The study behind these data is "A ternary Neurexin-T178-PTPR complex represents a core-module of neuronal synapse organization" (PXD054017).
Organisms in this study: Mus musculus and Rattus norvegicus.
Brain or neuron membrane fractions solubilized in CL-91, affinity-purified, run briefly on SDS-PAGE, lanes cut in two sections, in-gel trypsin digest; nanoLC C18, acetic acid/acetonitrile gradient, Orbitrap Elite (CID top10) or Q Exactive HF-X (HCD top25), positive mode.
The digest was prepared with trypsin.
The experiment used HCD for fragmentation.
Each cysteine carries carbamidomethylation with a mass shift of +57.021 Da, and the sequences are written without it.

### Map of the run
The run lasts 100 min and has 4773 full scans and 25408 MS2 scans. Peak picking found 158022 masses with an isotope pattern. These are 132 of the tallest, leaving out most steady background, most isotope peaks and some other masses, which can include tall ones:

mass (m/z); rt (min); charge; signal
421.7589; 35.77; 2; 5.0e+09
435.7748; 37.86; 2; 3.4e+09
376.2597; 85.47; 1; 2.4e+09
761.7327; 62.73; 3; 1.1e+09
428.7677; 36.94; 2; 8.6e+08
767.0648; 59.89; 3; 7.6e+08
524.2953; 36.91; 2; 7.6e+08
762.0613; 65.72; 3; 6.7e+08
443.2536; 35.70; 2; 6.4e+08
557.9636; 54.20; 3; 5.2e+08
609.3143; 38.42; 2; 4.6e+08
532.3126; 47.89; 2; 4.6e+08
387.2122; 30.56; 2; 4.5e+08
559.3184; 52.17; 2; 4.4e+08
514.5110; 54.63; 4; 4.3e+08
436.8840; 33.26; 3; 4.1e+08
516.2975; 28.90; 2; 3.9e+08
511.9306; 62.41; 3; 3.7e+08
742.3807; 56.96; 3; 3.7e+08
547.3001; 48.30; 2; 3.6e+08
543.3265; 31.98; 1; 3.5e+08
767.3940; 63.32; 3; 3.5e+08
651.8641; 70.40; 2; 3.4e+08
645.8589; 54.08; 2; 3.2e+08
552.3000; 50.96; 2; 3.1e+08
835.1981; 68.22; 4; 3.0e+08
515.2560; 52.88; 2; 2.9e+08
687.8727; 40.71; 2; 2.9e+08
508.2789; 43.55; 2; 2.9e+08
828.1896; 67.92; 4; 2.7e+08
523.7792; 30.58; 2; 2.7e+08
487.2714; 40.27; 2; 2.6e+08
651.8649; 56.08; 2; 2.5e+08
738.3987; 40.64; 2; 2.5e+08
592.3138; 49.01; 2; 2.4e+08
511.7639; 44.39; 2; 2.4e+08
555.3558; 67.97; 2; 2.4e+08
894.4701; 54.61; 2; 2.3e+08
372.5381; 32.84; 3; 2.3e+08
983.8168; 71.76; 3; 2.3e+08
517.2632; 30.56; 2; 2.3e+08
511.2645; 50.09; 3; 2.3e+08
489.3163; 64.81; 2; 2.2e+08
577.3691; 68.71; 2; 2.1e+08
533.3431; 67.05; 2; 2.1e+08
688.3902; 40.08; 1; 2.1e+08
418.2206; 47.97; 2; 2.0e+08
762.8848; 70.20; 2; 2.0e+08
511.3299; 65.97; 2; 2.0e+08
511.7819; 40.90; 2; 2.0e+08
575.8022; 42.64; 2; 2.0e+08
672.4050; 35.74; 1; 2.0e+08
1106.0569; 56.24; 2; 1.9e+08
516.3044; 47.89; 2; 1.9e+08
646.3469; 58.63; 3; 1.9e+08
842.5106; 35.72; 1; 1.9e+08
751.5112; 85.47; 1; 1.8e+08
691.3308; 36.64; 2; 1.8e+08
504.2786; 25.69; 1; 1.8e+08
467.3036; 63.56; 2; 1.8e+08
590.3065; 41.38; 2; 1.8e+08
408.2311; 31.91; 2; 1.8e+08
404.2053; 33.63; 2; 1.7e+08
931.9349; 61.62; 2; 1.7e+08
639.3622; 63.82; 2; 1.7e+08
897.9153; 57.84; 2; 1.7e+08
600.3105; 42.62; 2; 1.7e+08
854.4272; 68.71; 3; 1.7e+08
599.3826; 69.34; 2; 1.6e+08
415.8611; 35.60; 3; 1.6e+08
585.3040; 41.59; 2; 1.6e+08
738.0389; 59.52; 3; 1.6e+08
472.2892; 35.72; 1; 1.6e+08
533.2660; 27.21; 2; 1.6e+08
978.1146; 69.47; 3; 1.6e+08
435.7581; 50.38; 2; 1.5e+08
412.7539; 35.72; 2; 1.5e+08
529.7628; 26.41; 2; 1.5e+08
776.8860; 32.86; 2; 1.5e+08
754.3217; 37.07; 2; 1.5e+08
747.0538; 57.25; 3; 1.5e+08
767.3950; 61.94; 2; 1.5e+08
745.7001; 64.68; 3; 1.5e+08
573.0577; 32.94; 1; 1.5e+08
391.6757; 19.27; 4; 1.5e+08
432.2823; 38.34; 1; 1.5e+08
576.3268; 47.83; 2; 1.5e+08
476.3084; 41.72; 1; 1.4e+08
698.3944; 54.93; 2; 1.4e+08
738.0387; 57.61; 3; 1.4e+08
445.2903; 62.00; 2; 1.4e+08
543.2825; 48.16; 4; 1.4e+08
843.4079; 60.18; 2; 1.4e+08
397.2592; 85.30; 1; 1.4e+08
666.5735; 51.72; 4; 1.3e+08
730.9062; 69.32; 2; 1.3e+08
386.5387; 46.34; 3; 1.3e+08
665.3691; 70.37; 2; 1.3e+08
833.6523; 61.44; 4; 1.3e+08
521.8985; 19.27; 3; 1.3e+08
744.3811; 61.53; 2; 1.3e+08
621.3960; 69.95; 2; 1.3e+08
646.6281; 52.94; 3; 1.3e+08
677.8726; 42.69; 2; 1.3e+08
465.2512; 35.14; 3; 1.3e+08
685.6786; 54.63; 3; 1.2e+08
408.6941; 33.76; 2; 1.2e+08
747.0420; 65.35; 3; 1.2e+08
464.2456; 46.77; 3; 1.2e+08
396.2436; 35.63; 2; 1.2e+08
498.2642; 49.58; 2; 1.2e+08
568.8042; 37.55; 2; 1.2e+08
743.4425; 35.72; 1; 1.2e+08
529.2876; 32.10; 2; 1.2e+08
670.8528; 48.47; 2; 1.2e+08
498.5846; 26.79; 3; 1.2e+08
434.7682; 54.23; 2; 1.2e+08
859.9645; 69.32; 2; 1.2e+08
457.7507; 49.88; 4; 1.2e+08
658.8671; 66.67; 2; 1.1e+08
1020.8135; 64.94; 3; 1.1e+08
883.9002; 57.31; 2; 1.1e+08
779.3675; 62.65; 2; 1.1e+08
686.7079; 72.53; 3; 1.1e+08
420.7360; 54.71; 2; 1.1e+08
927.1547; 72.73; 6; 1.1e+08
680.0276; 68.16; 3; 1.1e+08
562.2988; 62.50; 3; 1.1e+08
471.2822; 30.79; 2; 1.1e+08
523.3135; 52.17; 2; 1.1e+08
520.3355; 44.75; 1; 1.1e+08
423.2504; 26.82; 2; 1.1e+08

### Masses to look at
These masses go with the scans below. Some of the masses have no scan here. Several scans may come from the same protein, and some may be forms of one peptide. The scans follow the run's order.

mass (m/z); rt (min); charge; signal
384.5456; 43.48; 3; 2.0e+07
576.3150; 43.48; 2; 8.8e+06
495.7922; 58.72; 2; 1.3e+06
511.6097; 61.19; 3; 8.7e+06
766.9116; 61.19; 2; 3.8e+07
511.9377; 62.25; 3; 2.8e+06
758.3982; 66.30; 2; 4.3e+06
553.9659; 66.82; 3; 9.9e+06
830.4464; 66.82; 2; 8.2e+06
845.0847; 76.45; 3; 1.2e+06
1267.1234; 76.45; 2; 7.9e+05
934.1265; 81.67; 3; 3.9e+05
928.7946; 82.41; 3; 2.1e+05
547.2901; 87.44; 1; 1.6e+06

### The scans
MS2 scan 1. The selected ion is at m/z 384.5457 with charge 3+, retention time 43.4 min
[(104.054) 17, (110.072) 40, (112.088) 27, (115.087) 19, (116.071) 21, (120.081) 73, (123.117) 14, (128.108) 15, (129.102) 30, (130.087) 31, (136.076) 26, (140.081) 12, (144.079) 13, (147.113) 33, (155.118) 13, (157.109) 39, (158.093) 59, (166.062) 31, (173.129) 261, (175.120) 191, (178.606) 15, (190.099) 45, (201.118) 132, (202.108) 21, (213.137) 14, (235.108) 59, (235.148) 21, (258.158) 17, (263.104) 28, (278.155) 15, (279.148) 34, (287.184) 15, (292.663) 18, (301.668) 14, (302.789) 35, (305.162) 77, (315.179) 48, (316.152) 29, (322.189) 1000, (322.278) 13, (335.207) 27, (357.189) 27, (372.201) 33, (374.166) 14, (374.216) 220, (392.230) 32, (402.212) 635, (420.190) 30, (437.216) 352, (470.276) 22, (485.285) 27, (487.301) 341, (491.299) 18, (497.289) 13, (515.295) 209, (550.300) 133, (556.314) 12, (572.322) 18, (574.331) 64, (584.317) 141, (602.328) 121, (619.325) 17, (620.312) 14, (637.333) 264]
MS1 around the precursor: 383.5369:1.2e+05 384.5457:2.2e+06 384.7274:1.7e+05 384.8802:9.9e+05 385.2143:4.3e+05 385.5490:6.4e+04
Fragment assignments: 175.120 y1+ +R; 322.189 y2+ +F; 437.216 y3+ +D; 550.300 y4+ +L; 637.333 y5+ +S; 258.158 b2+ +RT; 315.179 b3+ +G; 158.093 b3++; 402.212 b4+ +S; 515.295 b5+ +I; 602.328 b6+ +S; 301.668 b6++; 157.109 y1-H2O+; 305.162 y2-NH3+; 420.190 y3-NH3+; 619.325 y5-H2O+; 620.312 y5-NH3+; 497.289 b5-H2O+; 584.317 b6-H2O+; 292.663 b6-H2O++; 287.184 a3+; 374.216 a4+; 487.301 a5+; 574.331 a6+; 235.108 DF-CO internal; 263.104 DF internal; 316.152 SLD internal; 112.088 immonium R-NH3; 120.081 immonium F
Call: RTGSISLDFR - 99%

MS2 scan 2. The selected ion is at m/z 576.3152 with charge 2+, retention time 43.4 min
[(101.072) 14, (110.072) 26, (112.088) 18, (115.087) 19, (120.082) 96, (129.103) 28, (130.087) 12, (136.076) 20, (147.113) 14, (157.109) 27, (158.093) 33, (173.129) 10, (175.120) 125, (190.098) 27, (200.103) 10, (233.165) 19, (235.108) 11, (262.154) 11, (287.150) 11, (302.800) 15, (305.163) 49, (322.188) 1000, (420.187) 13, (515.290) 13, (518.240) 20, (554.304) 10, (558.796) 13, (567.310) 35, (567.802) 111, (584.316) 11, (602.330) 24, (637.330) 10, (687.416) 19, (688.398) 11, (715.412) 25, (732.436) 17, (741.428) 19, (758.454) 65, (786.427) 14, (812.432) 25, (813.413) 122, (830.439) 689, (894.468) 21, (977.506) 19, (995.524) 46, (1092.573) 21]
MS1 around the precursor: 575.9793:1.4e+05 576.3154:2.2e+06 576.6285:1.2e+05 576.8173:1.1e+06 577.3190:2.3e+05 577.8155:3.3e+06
Same neutral mass as scan 1, at another charge and at about the same time. Shared peaks include that scan's b5+, b6+, y1+, y2+ and y5+.
Fragment assignments: 175.120 y1+ +R; 322.188 y2+ +F; 637.330 y5+ +SLD; 894.468 y8+ +GSI; 995.524 y9+ +T; 515.290 b5+; 602.330 b6+ +S; 715.412 b7+ +L; 830.439 b8+ +D; 977.506 b9+ +F; 157.109 y1-H2O+; 158.093 y1-NH3+; 305.163 y2-NH3+; 420.187 y3-NH3+; 584.316 b6-H2O+; 812.432 b8-H2O+; 813.413 b8-NH3+; 687.416 a7+; 567.310 precursor-H2O++; 567.802 precursor-NH3++; 112.088 immonium R-NH3; 120.082 immonium F
Call: RTGSISLDFR - 99%

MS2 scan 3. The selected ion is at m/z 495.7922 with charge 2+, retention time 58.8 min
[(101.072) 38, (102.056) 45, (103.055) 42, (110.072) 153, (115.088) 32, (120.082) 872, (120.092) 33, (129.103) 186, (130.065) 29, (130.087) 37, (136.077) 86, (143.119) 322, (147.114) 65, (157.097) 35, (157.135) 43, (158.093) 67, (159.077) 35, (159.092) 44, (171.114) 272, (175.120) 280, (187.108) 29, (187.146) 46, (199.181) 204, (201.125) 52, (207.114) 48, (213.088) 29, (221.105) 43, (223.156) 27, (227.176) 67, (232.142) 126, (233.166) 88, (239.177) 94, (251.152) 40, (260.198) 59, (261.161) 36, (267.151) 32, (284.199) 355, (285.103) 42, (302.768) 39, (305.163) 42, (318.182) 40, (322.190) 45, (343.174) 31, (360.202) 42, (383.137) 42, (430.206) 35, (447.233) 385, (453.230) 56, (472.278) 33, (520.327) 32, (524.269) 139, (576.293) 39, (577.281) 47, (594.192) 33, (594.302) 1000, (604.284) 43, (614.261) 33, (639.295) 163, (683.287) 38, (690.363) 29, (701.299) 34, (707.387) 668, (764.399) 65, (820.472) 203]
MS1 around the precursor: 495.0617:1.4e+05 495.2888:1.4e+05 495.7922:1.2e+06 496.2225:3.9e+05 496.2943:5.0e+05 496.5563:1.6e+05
Fragment assignments: 175.120 y1+ +R; 232.142 y2+ +G; 360.202 y3+ +Q; 447.233 y4+ +S; 594.302 y5+ +F; 707.387 y6+ +L; 820.472 y7+ +L; 171.114 b2+ +GL; 284.199 b3+ +L; 158.093 y1-NH3+; 343.174 y3-NH3+; 430.206 y4-NH3+; 576.293 y5-H2O+; 577.281 y5-NH3+; 690.363 y6-NH3+; 143.119 a2+; 199.181 LL-CO internal; 227.176 LL internal; 233.166 LF-CO internal; 261.161 LF internal; 101.072 immonium Q; 120.082 immonium F
Call: GLLLFSQGR - 99%

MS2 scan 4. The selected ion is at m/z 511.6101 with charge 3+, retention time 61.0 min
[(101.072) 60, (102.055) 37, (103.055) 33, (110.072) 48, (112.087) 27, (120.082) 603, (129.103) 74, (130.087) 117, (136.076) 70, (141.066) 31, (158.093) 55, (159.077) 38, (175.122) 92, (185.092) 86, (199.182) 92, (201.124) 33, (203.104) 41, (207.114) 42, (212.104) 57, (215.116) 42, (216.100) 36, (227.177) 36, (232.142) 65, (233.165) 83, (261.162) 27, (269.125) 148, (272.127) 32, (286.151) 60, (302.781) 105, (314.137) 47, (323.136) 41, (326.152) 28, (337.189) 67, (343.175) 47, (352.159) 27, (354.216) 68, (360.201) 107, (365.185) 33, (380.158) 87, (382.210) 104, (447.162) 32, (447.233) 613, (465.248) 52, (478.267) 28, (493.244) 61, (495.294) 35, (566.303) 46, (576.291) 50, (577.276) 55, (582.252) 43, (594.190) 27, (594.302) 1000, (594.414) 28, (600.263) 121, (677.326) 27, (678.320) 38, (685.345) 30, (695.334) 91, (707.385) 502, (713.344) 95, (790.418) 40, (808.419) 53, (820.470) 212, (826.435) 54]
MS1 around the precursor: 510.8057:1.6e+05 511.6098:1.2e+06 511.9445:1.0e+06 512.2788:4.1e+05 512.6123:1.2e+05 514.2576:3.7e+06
Compared with scan 3, this peptide measures about 542.24 Da heavier. The peaks in common include that scan's y1+, y2+, y3+, y4+, y5+, y6+ and y7+. Shifted by that mass: that scan's b2+ to 713.344 (b7+ here), b3+ to 826.435 (b8+ here).
Fragment assignments: 175.122 y1+ +R; 232.142 y2+ +G; 360.201 y3+ +Q; 447.233 y4+ +S; 594.302 y5+ +F; 707.385 y6+ +L; 820.470 y7+ +L; 203.104 b2+ +TT; 600.263 b6+; 713.344 b7+ +L; 826.435 b8+ +L; 158.093 y1-NH3+; 215.116 y2-NH3+; 343.175 y3-NH3+; 576.291 y5-H2O+; 577.276 y5-NH3+; 185.092 b2-H2O+; 314.137 b3-H2O+; 582.252 b6-H2O+; 695.334 b7-H2O+; 808.419 b8-H2O+; 199.182 LL-CO internal; 212.104 PN internal; 216.100 SQ internal; 227.177 LL internal; 233.165 LF-CO internal; 261.162 LF internal; 269.125 PNG internal; 382.210 PNGL internal; 495.294 PNGLL internal; 101.072 immonium Q; 102.055 immonium E; 112.087 immonium R-NH3; 120.082 immonium F
Call: TTEPNGLLLFSQGR - 99%

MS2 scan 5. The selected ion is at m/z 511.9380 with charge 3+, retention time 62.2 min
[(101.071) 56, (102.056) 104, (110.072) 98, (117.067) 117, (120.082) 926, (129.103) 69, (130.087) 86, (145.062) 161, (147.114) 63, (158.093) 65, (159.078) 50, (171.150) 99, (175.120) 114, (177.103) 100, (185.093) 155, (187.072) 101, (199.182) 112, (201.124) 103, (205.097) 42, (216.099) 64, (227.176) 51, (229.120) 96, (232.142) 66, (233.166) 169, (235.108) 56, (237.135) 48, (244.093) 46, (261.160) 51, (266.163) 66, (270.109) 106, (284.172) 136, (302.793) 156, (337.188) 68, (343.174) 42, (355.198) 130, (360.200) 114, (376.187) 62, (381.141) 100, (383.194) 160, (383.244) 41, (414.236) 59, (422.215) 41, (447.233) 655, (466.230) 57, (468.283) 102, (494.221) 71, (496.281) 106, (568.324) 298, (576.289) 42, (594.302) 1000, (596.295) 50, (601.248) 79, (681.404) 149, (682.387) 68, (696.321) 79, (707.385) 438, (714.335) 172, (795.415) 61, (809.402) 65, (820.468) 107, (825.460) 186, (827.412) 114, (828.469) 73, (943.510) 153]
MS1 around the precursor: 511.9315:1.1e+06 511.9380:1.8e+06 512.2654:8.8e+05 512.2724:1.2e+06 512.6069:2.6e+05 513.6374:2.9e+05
Compared with scan 4, this peptide measures about 0.98 Da heavier. The peaks in common include scan 4's y1+, y2+, y3+, y4+, y5+, y6+ and y7+. Shifted by that mass: that scan's b6+ to 601.248, b7+ to 714.335, b8+ to 827.412.
Fragment assignments: 175.120 y1+ +R; 232.142 y2+ +G; 360.200 y3+ +Q; 447.233 y4+ +S; 594.302 y5+ +F; 707.385 y6+ +L; 820.468 y7+ +L; 601.248 b6+; 714.335 b7+ +L; 827.412 b8+ +L; 158.093 y1-NH3+; 343.174 y3-NH3+; 576.289 y5-H2O+; 185.093 b2-H2O+; 696.321 b7-H2O+; 809.402 b8-H2O+; 199.182 LL-CO internal; 216.099 SQ internal; 227.176 LL internal; 233.166 LF-CO internal; 235.108 FS internal; 261.160 LF internal; 270.109 PN(deam)G internal; 383.194 PN(deam)GL internal; 496.281 PN(deam)GLL internal; 101.071 immonium Q; 102.056 immonium E; 120.082 immonium F
Call: TTEPN(deam)GLLLFSQGR - 90%

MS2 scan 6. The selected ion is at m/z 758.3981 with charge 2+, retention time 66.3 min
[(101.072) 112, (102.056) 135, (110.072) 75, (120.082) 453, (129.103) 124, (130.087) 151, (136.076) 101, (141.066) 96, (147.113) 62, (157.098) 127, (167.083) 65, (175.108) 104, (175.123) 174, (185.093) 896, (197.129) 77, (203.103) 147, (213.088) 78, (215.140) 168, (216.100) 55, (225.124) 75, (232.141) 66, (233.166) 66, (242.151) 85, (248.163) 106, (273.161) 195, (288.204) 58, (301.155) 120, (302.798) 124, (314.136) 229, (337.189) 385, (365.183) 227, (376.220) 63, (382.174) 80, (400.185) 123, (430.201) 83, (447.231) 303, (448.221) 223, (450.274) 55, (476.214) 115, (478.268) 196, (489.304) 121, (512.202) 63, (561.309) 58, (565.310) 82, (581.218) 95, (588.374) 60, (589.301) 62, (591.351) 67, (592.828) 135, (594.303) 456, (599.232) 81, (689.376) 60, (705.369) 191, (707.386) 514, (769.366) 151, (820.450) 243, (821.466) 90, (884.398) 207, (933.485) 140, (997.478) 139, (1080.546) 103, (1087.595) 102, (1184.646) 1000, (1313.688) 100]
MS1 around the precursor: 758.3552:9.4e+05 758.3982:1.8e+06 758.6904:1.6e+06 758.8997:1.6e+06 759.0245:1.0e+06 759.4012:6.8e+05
Relative to scan 4, the neutral mass is about 17.03 Da lighter. Recurring here: scan 4's b2+, y2+, y4+, y5+ and y6+.
Fragment assignments: 232.141 y2+ +GR; 447.231 y4+ +SQ; 594.303 y5+ +F; 707.386 y6+ +L; 1087.595 y10+; 1184.646 y11+ +P; 592.828 y11++; 1313.688 y12+ +E; 203.103 b2+ +TT; 689.376 y6-H2O+; 185.093 b2-H2O+; 314.136 b3-H2O+; 175.108 a2+; 216.100 SQ internal; 365.183 PN(-nh3)GL internal; 478.268 PN(-nh3)GLL internal; 591.351 PN(-nh3)GLLL internal; 101.072 immonium Q; 102.056 immonium E; 120.082 immonium F
Call: TTEPN(-nh3)GLLLFSQGR - 70%

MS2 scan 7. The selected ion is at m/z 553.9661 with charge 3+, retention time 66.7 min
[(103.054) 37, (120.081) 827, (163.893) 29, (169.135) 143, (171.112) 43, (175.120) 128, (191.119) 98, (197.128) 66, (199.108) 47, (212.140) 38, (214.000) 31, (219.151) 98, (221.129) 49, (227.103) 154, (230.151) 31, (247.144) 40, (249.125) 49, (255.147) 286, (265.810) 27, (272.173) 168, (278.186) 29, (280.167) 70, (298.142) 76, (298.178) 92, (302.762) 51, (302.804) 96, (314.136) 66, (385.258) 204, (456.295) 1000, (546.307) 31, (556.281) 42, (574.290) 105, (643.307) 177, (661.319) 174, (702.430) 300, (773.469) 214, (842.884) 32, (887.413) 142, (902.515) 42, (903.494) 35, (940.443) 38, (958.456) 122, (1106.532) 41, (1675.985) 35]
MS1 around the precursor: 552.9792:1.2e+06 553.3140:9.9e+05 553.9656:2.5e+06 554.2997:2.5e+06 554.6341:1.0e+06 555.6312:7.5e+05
Fragment assignments: 175.120 y1+ +R; 272.173 y2+ +P; 385.258 y3+ +L; 456.295 y4+ +A; 278.186 y5++ +V; 702.430 y6+ +F; 773.469 y7+ +A; 902.515 y8+ +E; 197.128 b2+ +PV; 298.178 b3+ +T; 574.290 b5+ +FE; 661.319 b6+ +S; 887.413 b8+ +PE; 958.456 b9+ +A; 255.147 y2-NH3+; 280.167 b3-H2O+; 556.281 b5-H2O+; 643.307 b6-H2O+; 940.443 b9-H2O+; 169.135 a2+; 171.112 VA internal; 199.108 PE-CO internal; 219.151 FV-CO internal; 221.129 TF-CO internal; 227.103 PE internal; 247.144 FV internal; 249.125 TF internal; 298.142 PEA internal; 314.136 ESP internal; 120.081 immonium F
Call: PVTFESPEAFVALPR - 99%

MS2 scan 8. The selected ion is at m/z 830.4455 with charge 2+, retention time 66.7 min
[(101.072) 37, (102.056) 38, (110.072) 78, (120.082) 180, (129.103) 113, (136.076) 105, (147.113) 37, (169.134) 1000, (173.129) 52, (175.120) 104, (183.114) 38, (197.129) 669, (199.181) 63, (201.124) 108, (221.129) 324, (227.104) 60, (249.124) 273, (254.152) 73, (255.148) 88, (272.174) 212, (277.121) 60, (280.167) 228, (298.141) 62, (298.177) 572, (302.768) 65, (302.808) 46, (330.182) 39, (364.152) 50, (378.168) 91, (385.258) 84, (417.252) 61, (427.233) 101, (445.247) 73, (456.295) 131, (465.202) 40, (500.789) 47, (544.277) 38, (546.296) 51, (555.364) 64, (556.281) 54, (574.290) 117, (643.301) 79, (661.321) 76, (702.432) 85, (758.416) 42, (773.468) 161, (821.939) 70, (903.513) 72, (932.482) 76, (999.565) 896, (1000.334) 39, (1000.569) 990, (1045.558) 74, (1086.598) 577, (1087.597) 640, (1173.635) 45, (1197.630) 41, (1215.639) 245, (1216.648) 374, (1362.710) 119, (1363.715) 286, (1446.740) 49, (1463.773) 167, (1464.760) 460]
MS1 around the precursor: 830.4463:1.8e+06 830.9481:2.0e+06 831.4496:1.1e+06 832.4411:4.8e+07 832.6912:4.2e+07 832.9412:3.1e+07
Same neutral mass as scan 7, in a different charge state and at about the same time. Recurring here: scan 7's b5+, b6+, y1+, y2+, y3+, y4+, y6+ and y7+.
Fragment assignments: 175.120 y1+ +R; 272.174 y2+ +P; 385.258 y3+ +L; 456.295 y4+ +A; 555.364 y5+ +V; 702.432 y6+ +F; 773.468 y7+ +A; 999.565 y9+ +PE; 1086.598 y10+ +S; 1215.639 y11+ +E; 1362.710 y12+ +F; 197.129 b2+ +PV; 298.177 b3+ +T; 445.247 b4+ +F; 574.290 b5+ +E; 661.321 b6+ +S; 255.148 y2-NH3+; 1197.630 y11-H2O+; 1446.740 y13-NH3+; 280.167 b3-H2O+; 427.233 b4-H2O+; 556.281 b5-H2O+; 169.134 a2+; 417.252 a4+; 546.296 a5+; 173.129 VT-CO internal; 183.114 VT-H2O internal; 201.124 VT internal; 221.129 TF-CO internal; 227.104 PE internal; 249.124 TF internal; 277.121 FE internal; 298.141 PEA internal; 364.152 FES internal; 378.168 TFE internal; 465.202 TFES internal; 544.277 PEAFV internal; 102.056 immonium E; 120.082 immonium F; 1000.569 y9+ iso1; 1087.597 y10+ iso1
Call: PVTFESPEAFVALPR - 99%

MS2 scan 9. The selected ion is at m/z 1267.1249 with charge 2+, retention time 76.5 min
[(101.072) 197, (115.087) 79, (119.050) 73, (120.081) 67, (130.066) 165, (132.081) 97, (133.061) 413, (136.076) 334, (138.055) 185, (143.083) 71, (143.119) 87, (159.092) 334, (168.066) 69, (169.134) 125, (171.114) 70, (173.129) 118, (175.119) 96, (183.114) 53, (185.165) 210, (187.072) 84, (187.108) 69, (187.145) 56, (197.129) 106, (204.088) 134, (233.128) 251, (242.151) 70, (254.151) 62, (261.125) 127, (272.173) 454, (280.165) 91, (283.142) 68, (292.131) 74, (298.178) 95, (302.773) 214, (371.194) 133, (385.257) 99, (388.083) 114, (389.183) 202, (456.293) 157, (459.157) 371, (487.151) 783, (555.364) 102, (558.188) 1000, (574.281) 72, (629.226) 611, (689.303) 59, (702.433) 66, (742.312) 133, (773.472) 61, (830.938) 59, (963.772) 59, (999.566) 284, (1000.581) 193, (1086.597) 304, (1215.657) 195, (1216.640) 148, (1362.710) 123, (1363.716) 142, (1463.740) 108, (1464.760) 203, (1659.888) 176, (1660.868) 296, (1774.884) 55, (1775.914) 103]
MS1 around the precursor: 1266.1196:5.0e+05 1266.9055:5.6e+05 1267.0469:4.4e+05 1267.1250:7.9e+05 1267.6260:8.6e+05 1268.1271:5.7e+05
Against scan 7, the neutral mass is about 873.36 Da heavier. The peaks in common include scan 7's y1+, y2+, y3+, y4+, y6+ and y7+.
Fragment assignments: 175.119 y1+ +R; 272.173 y2+ +P; 385.257 y3+ +L; 456.293 y4+ +A; 555.364 y5+ +V; 702.433 y6+ +F; 773.472 y7+ +A; 999.566 y9+ +PE; 1086.597 y10+ +S; 1362.710 y12+ +FE; 1659.888 y15+ +PVT; 242.151 VAA internal; 280.165 PVT-H2O internal; 298.178 PVT internal; 371.194 AALD internal; 120.081 immonium F; 1363.716 y12+ iso1
Call: CEDVAALDPVTFESPEAFVALPR - 99%

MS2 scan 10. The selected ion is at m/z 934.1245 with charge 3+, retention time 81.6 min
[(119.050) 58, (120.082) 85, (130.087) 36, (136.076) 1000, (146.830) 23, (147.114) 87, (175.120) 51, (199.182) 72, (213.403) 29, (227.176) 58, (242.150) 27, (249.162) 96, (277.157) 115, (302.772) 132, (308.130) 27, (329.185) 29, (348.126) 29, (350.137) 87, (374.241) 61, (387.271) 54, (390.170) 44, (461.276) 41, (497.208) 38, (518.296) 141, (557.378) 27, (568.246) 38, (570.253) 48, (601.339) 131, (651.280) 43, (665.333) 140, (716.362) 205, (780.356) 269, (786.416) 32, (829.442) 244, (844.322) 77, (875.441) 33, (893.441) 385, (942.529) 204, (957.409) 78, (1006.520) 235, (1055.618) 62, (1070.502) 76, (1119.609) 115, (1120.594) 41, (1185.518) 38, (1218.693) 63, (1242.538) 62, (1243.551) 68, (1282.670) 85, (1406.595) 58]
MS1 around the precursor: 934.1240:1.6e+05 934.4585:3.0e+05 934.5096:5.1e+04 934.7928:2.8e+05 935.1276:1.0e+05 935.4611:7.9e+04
Fragment assignments: 147.114 y1+ +K; 374.241 y4+ +GGI; 461.276 y5+ +S; 518.296 y6+ +G; 665.333 y7+ +M(ox); 780.356 y8+ +D; 893.441 y9+ +L; 1006.520 y10+ +L; 1119.609 y11+ +L; 1282.670 y12+ +Y; 350.137 b3+ +ADY; 497.208 b4+ +F; 568.246 b5+ +A; 844.322 b7+ +M(ox)E; 957.409 b8+ +L; 1070.502 b9+ +L; 1185.518 b10+ +D; 1242.538 b11+ +G; 130.087 y1-NH3+; 716.362 y8-CH4SO+; 829.442 y9-CH4SO+; 875.441 y9-H2O+; 942.529 y10-CH4SO+; 1055.618 y11-CH4SO+; 651.280 b6-CH4SO+; 199.182 LL-CO internal; 227.176 LL internal; 249.162 YL-CO internal; 277.157 YL internal; 348.126 AM(ox)E internal; 390.170 M(ox)EL internal; 120.082 immonium F; 136.076 immonium Y; 1243.551 b11+ iso1
Call: ADYFAM(ox)ELLDGYLYLLLDM(ox)GSGGIK - 99%

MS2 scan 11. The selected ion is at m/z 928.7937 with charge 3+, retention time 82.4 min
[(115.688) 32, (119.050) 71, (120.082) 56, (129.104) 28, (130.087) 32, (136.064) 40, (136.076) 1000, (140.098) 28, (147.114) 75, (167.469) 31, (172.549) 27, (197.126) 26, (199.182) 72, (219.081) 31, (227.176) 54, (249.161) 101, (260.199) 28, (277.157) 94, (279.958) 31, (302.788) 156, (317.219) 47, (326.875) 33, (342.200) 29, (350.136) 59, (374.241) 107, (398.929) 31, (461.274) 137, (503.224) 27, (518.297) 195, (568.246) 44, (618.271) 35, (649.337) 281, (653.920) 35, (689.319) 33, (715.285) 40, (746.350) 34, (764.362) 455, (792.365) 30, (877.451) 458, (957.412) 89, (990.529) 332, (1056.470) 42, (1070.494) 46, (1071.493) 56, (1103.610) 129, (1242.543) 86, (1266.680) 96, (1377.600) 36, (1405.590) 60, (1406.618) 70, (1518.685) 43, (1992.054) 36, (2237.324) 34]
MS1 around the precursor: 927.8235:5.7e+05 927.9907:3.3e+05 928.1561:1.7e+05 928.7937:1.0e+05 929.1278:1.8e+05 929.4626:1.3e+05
Against scan 10, the neutral mass is about 15.99 Da lighter. The peaks in common include that scan's b5+, b8+, b9+, b11+, y1+, y4+, y5+ and y6+. Shifted by that mass: that scan's y7+ to 649.337, y8+ to 764.362, y9+ to 877.451, y10+ to 990.529, y11+ to 1103.610.
Fragment assignments: 147.114 y1+ +K; 260.199 y2+ +I; 317.219 y3+ +G; 374.241 y4+ +G; 461.274 y5+ +S; 518.297 y6+ +G; 649.337 y7+ +M; 764.362 y8+ +D; 877.451 y9+ +L; 990.529 y10+ +L; 1103.610 y11+ +L; 1266.680 y12+ +Y; 350.136 b3+ +ADY; 568.246 b5+ +FA; 715.285 b6+ +M(ox); 957.412 b8+ +EL; 1070.494 b9+ +L; 1242.543 b11+ +DG; 1405.590 b12+ +Y; 1518.685 b13+ +L; 129.104 y1-H2O+; 130.087 y1-NH3+; 746.350 y8-H2O+; 199.182 LL-CO internal; 219.081 AM(ox) internal; 227.176 LL internal; 249.161 YL-CO internal; 277.157 YL internal; 120.082 immonium F; 136.076 immonium Y; 1071.493 b9+ iso1
Call: ADYFAM(ox)ELLDGYLYLLLDMGSGGIK - 99%

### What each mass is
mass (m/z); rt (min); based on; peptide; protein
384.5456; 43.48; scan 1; RTGSISLDFR; Nrxn2
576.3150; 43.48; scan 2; RTGSISLDFR; Nrxn2
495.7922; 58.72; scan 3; GLLLFSQGR; Nrxn2
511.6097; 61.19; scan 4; TTEPNGLLLFSQGR; Nrxn2
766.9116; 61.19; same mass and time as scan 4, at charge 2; TTEPNGLLLFSQGR; Nrxn2
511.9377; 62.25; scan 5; TTEPN(deam)GLLLFSQGR; Nrxn2
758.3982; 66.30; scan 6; TTEPN(-nh3)GLLLFSQGR (uncertain); Nrxn2, if the peptide is right
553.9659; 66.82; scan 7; PVTFESPEAFVALPR; Nrxn2
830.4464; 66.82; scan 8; PVTFESPEAFVALPR; Nrxn2
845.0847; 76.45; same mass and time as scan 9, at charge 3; CEDVAALDPVTFESPEAFVALPR; Nrxn2
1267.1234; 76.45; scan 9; CEDVAALDPVTFESPEAFVALPR; Nrxn2
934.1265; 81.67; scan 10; ADYFAM(ox)ELLDGYLYLLLDM(ox)GSGGIK; Nrxn2
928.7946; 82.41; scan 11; ADYFAM(ox)ELLDGYLYLLLDMGSGGIK; Nrxn2
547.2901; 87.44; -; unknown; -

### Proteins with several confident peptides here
- Scans 1, 2, 3, 4, 5, 7, 8, 9, 10 and 11: 6 peptides of Neurexin-2 (Nrxn2, Q63374, Rattus norvegicus). These scans cover residues 486-508, 513-536 and 551-575 of its 1715 residues. Scan 6 may belong here too.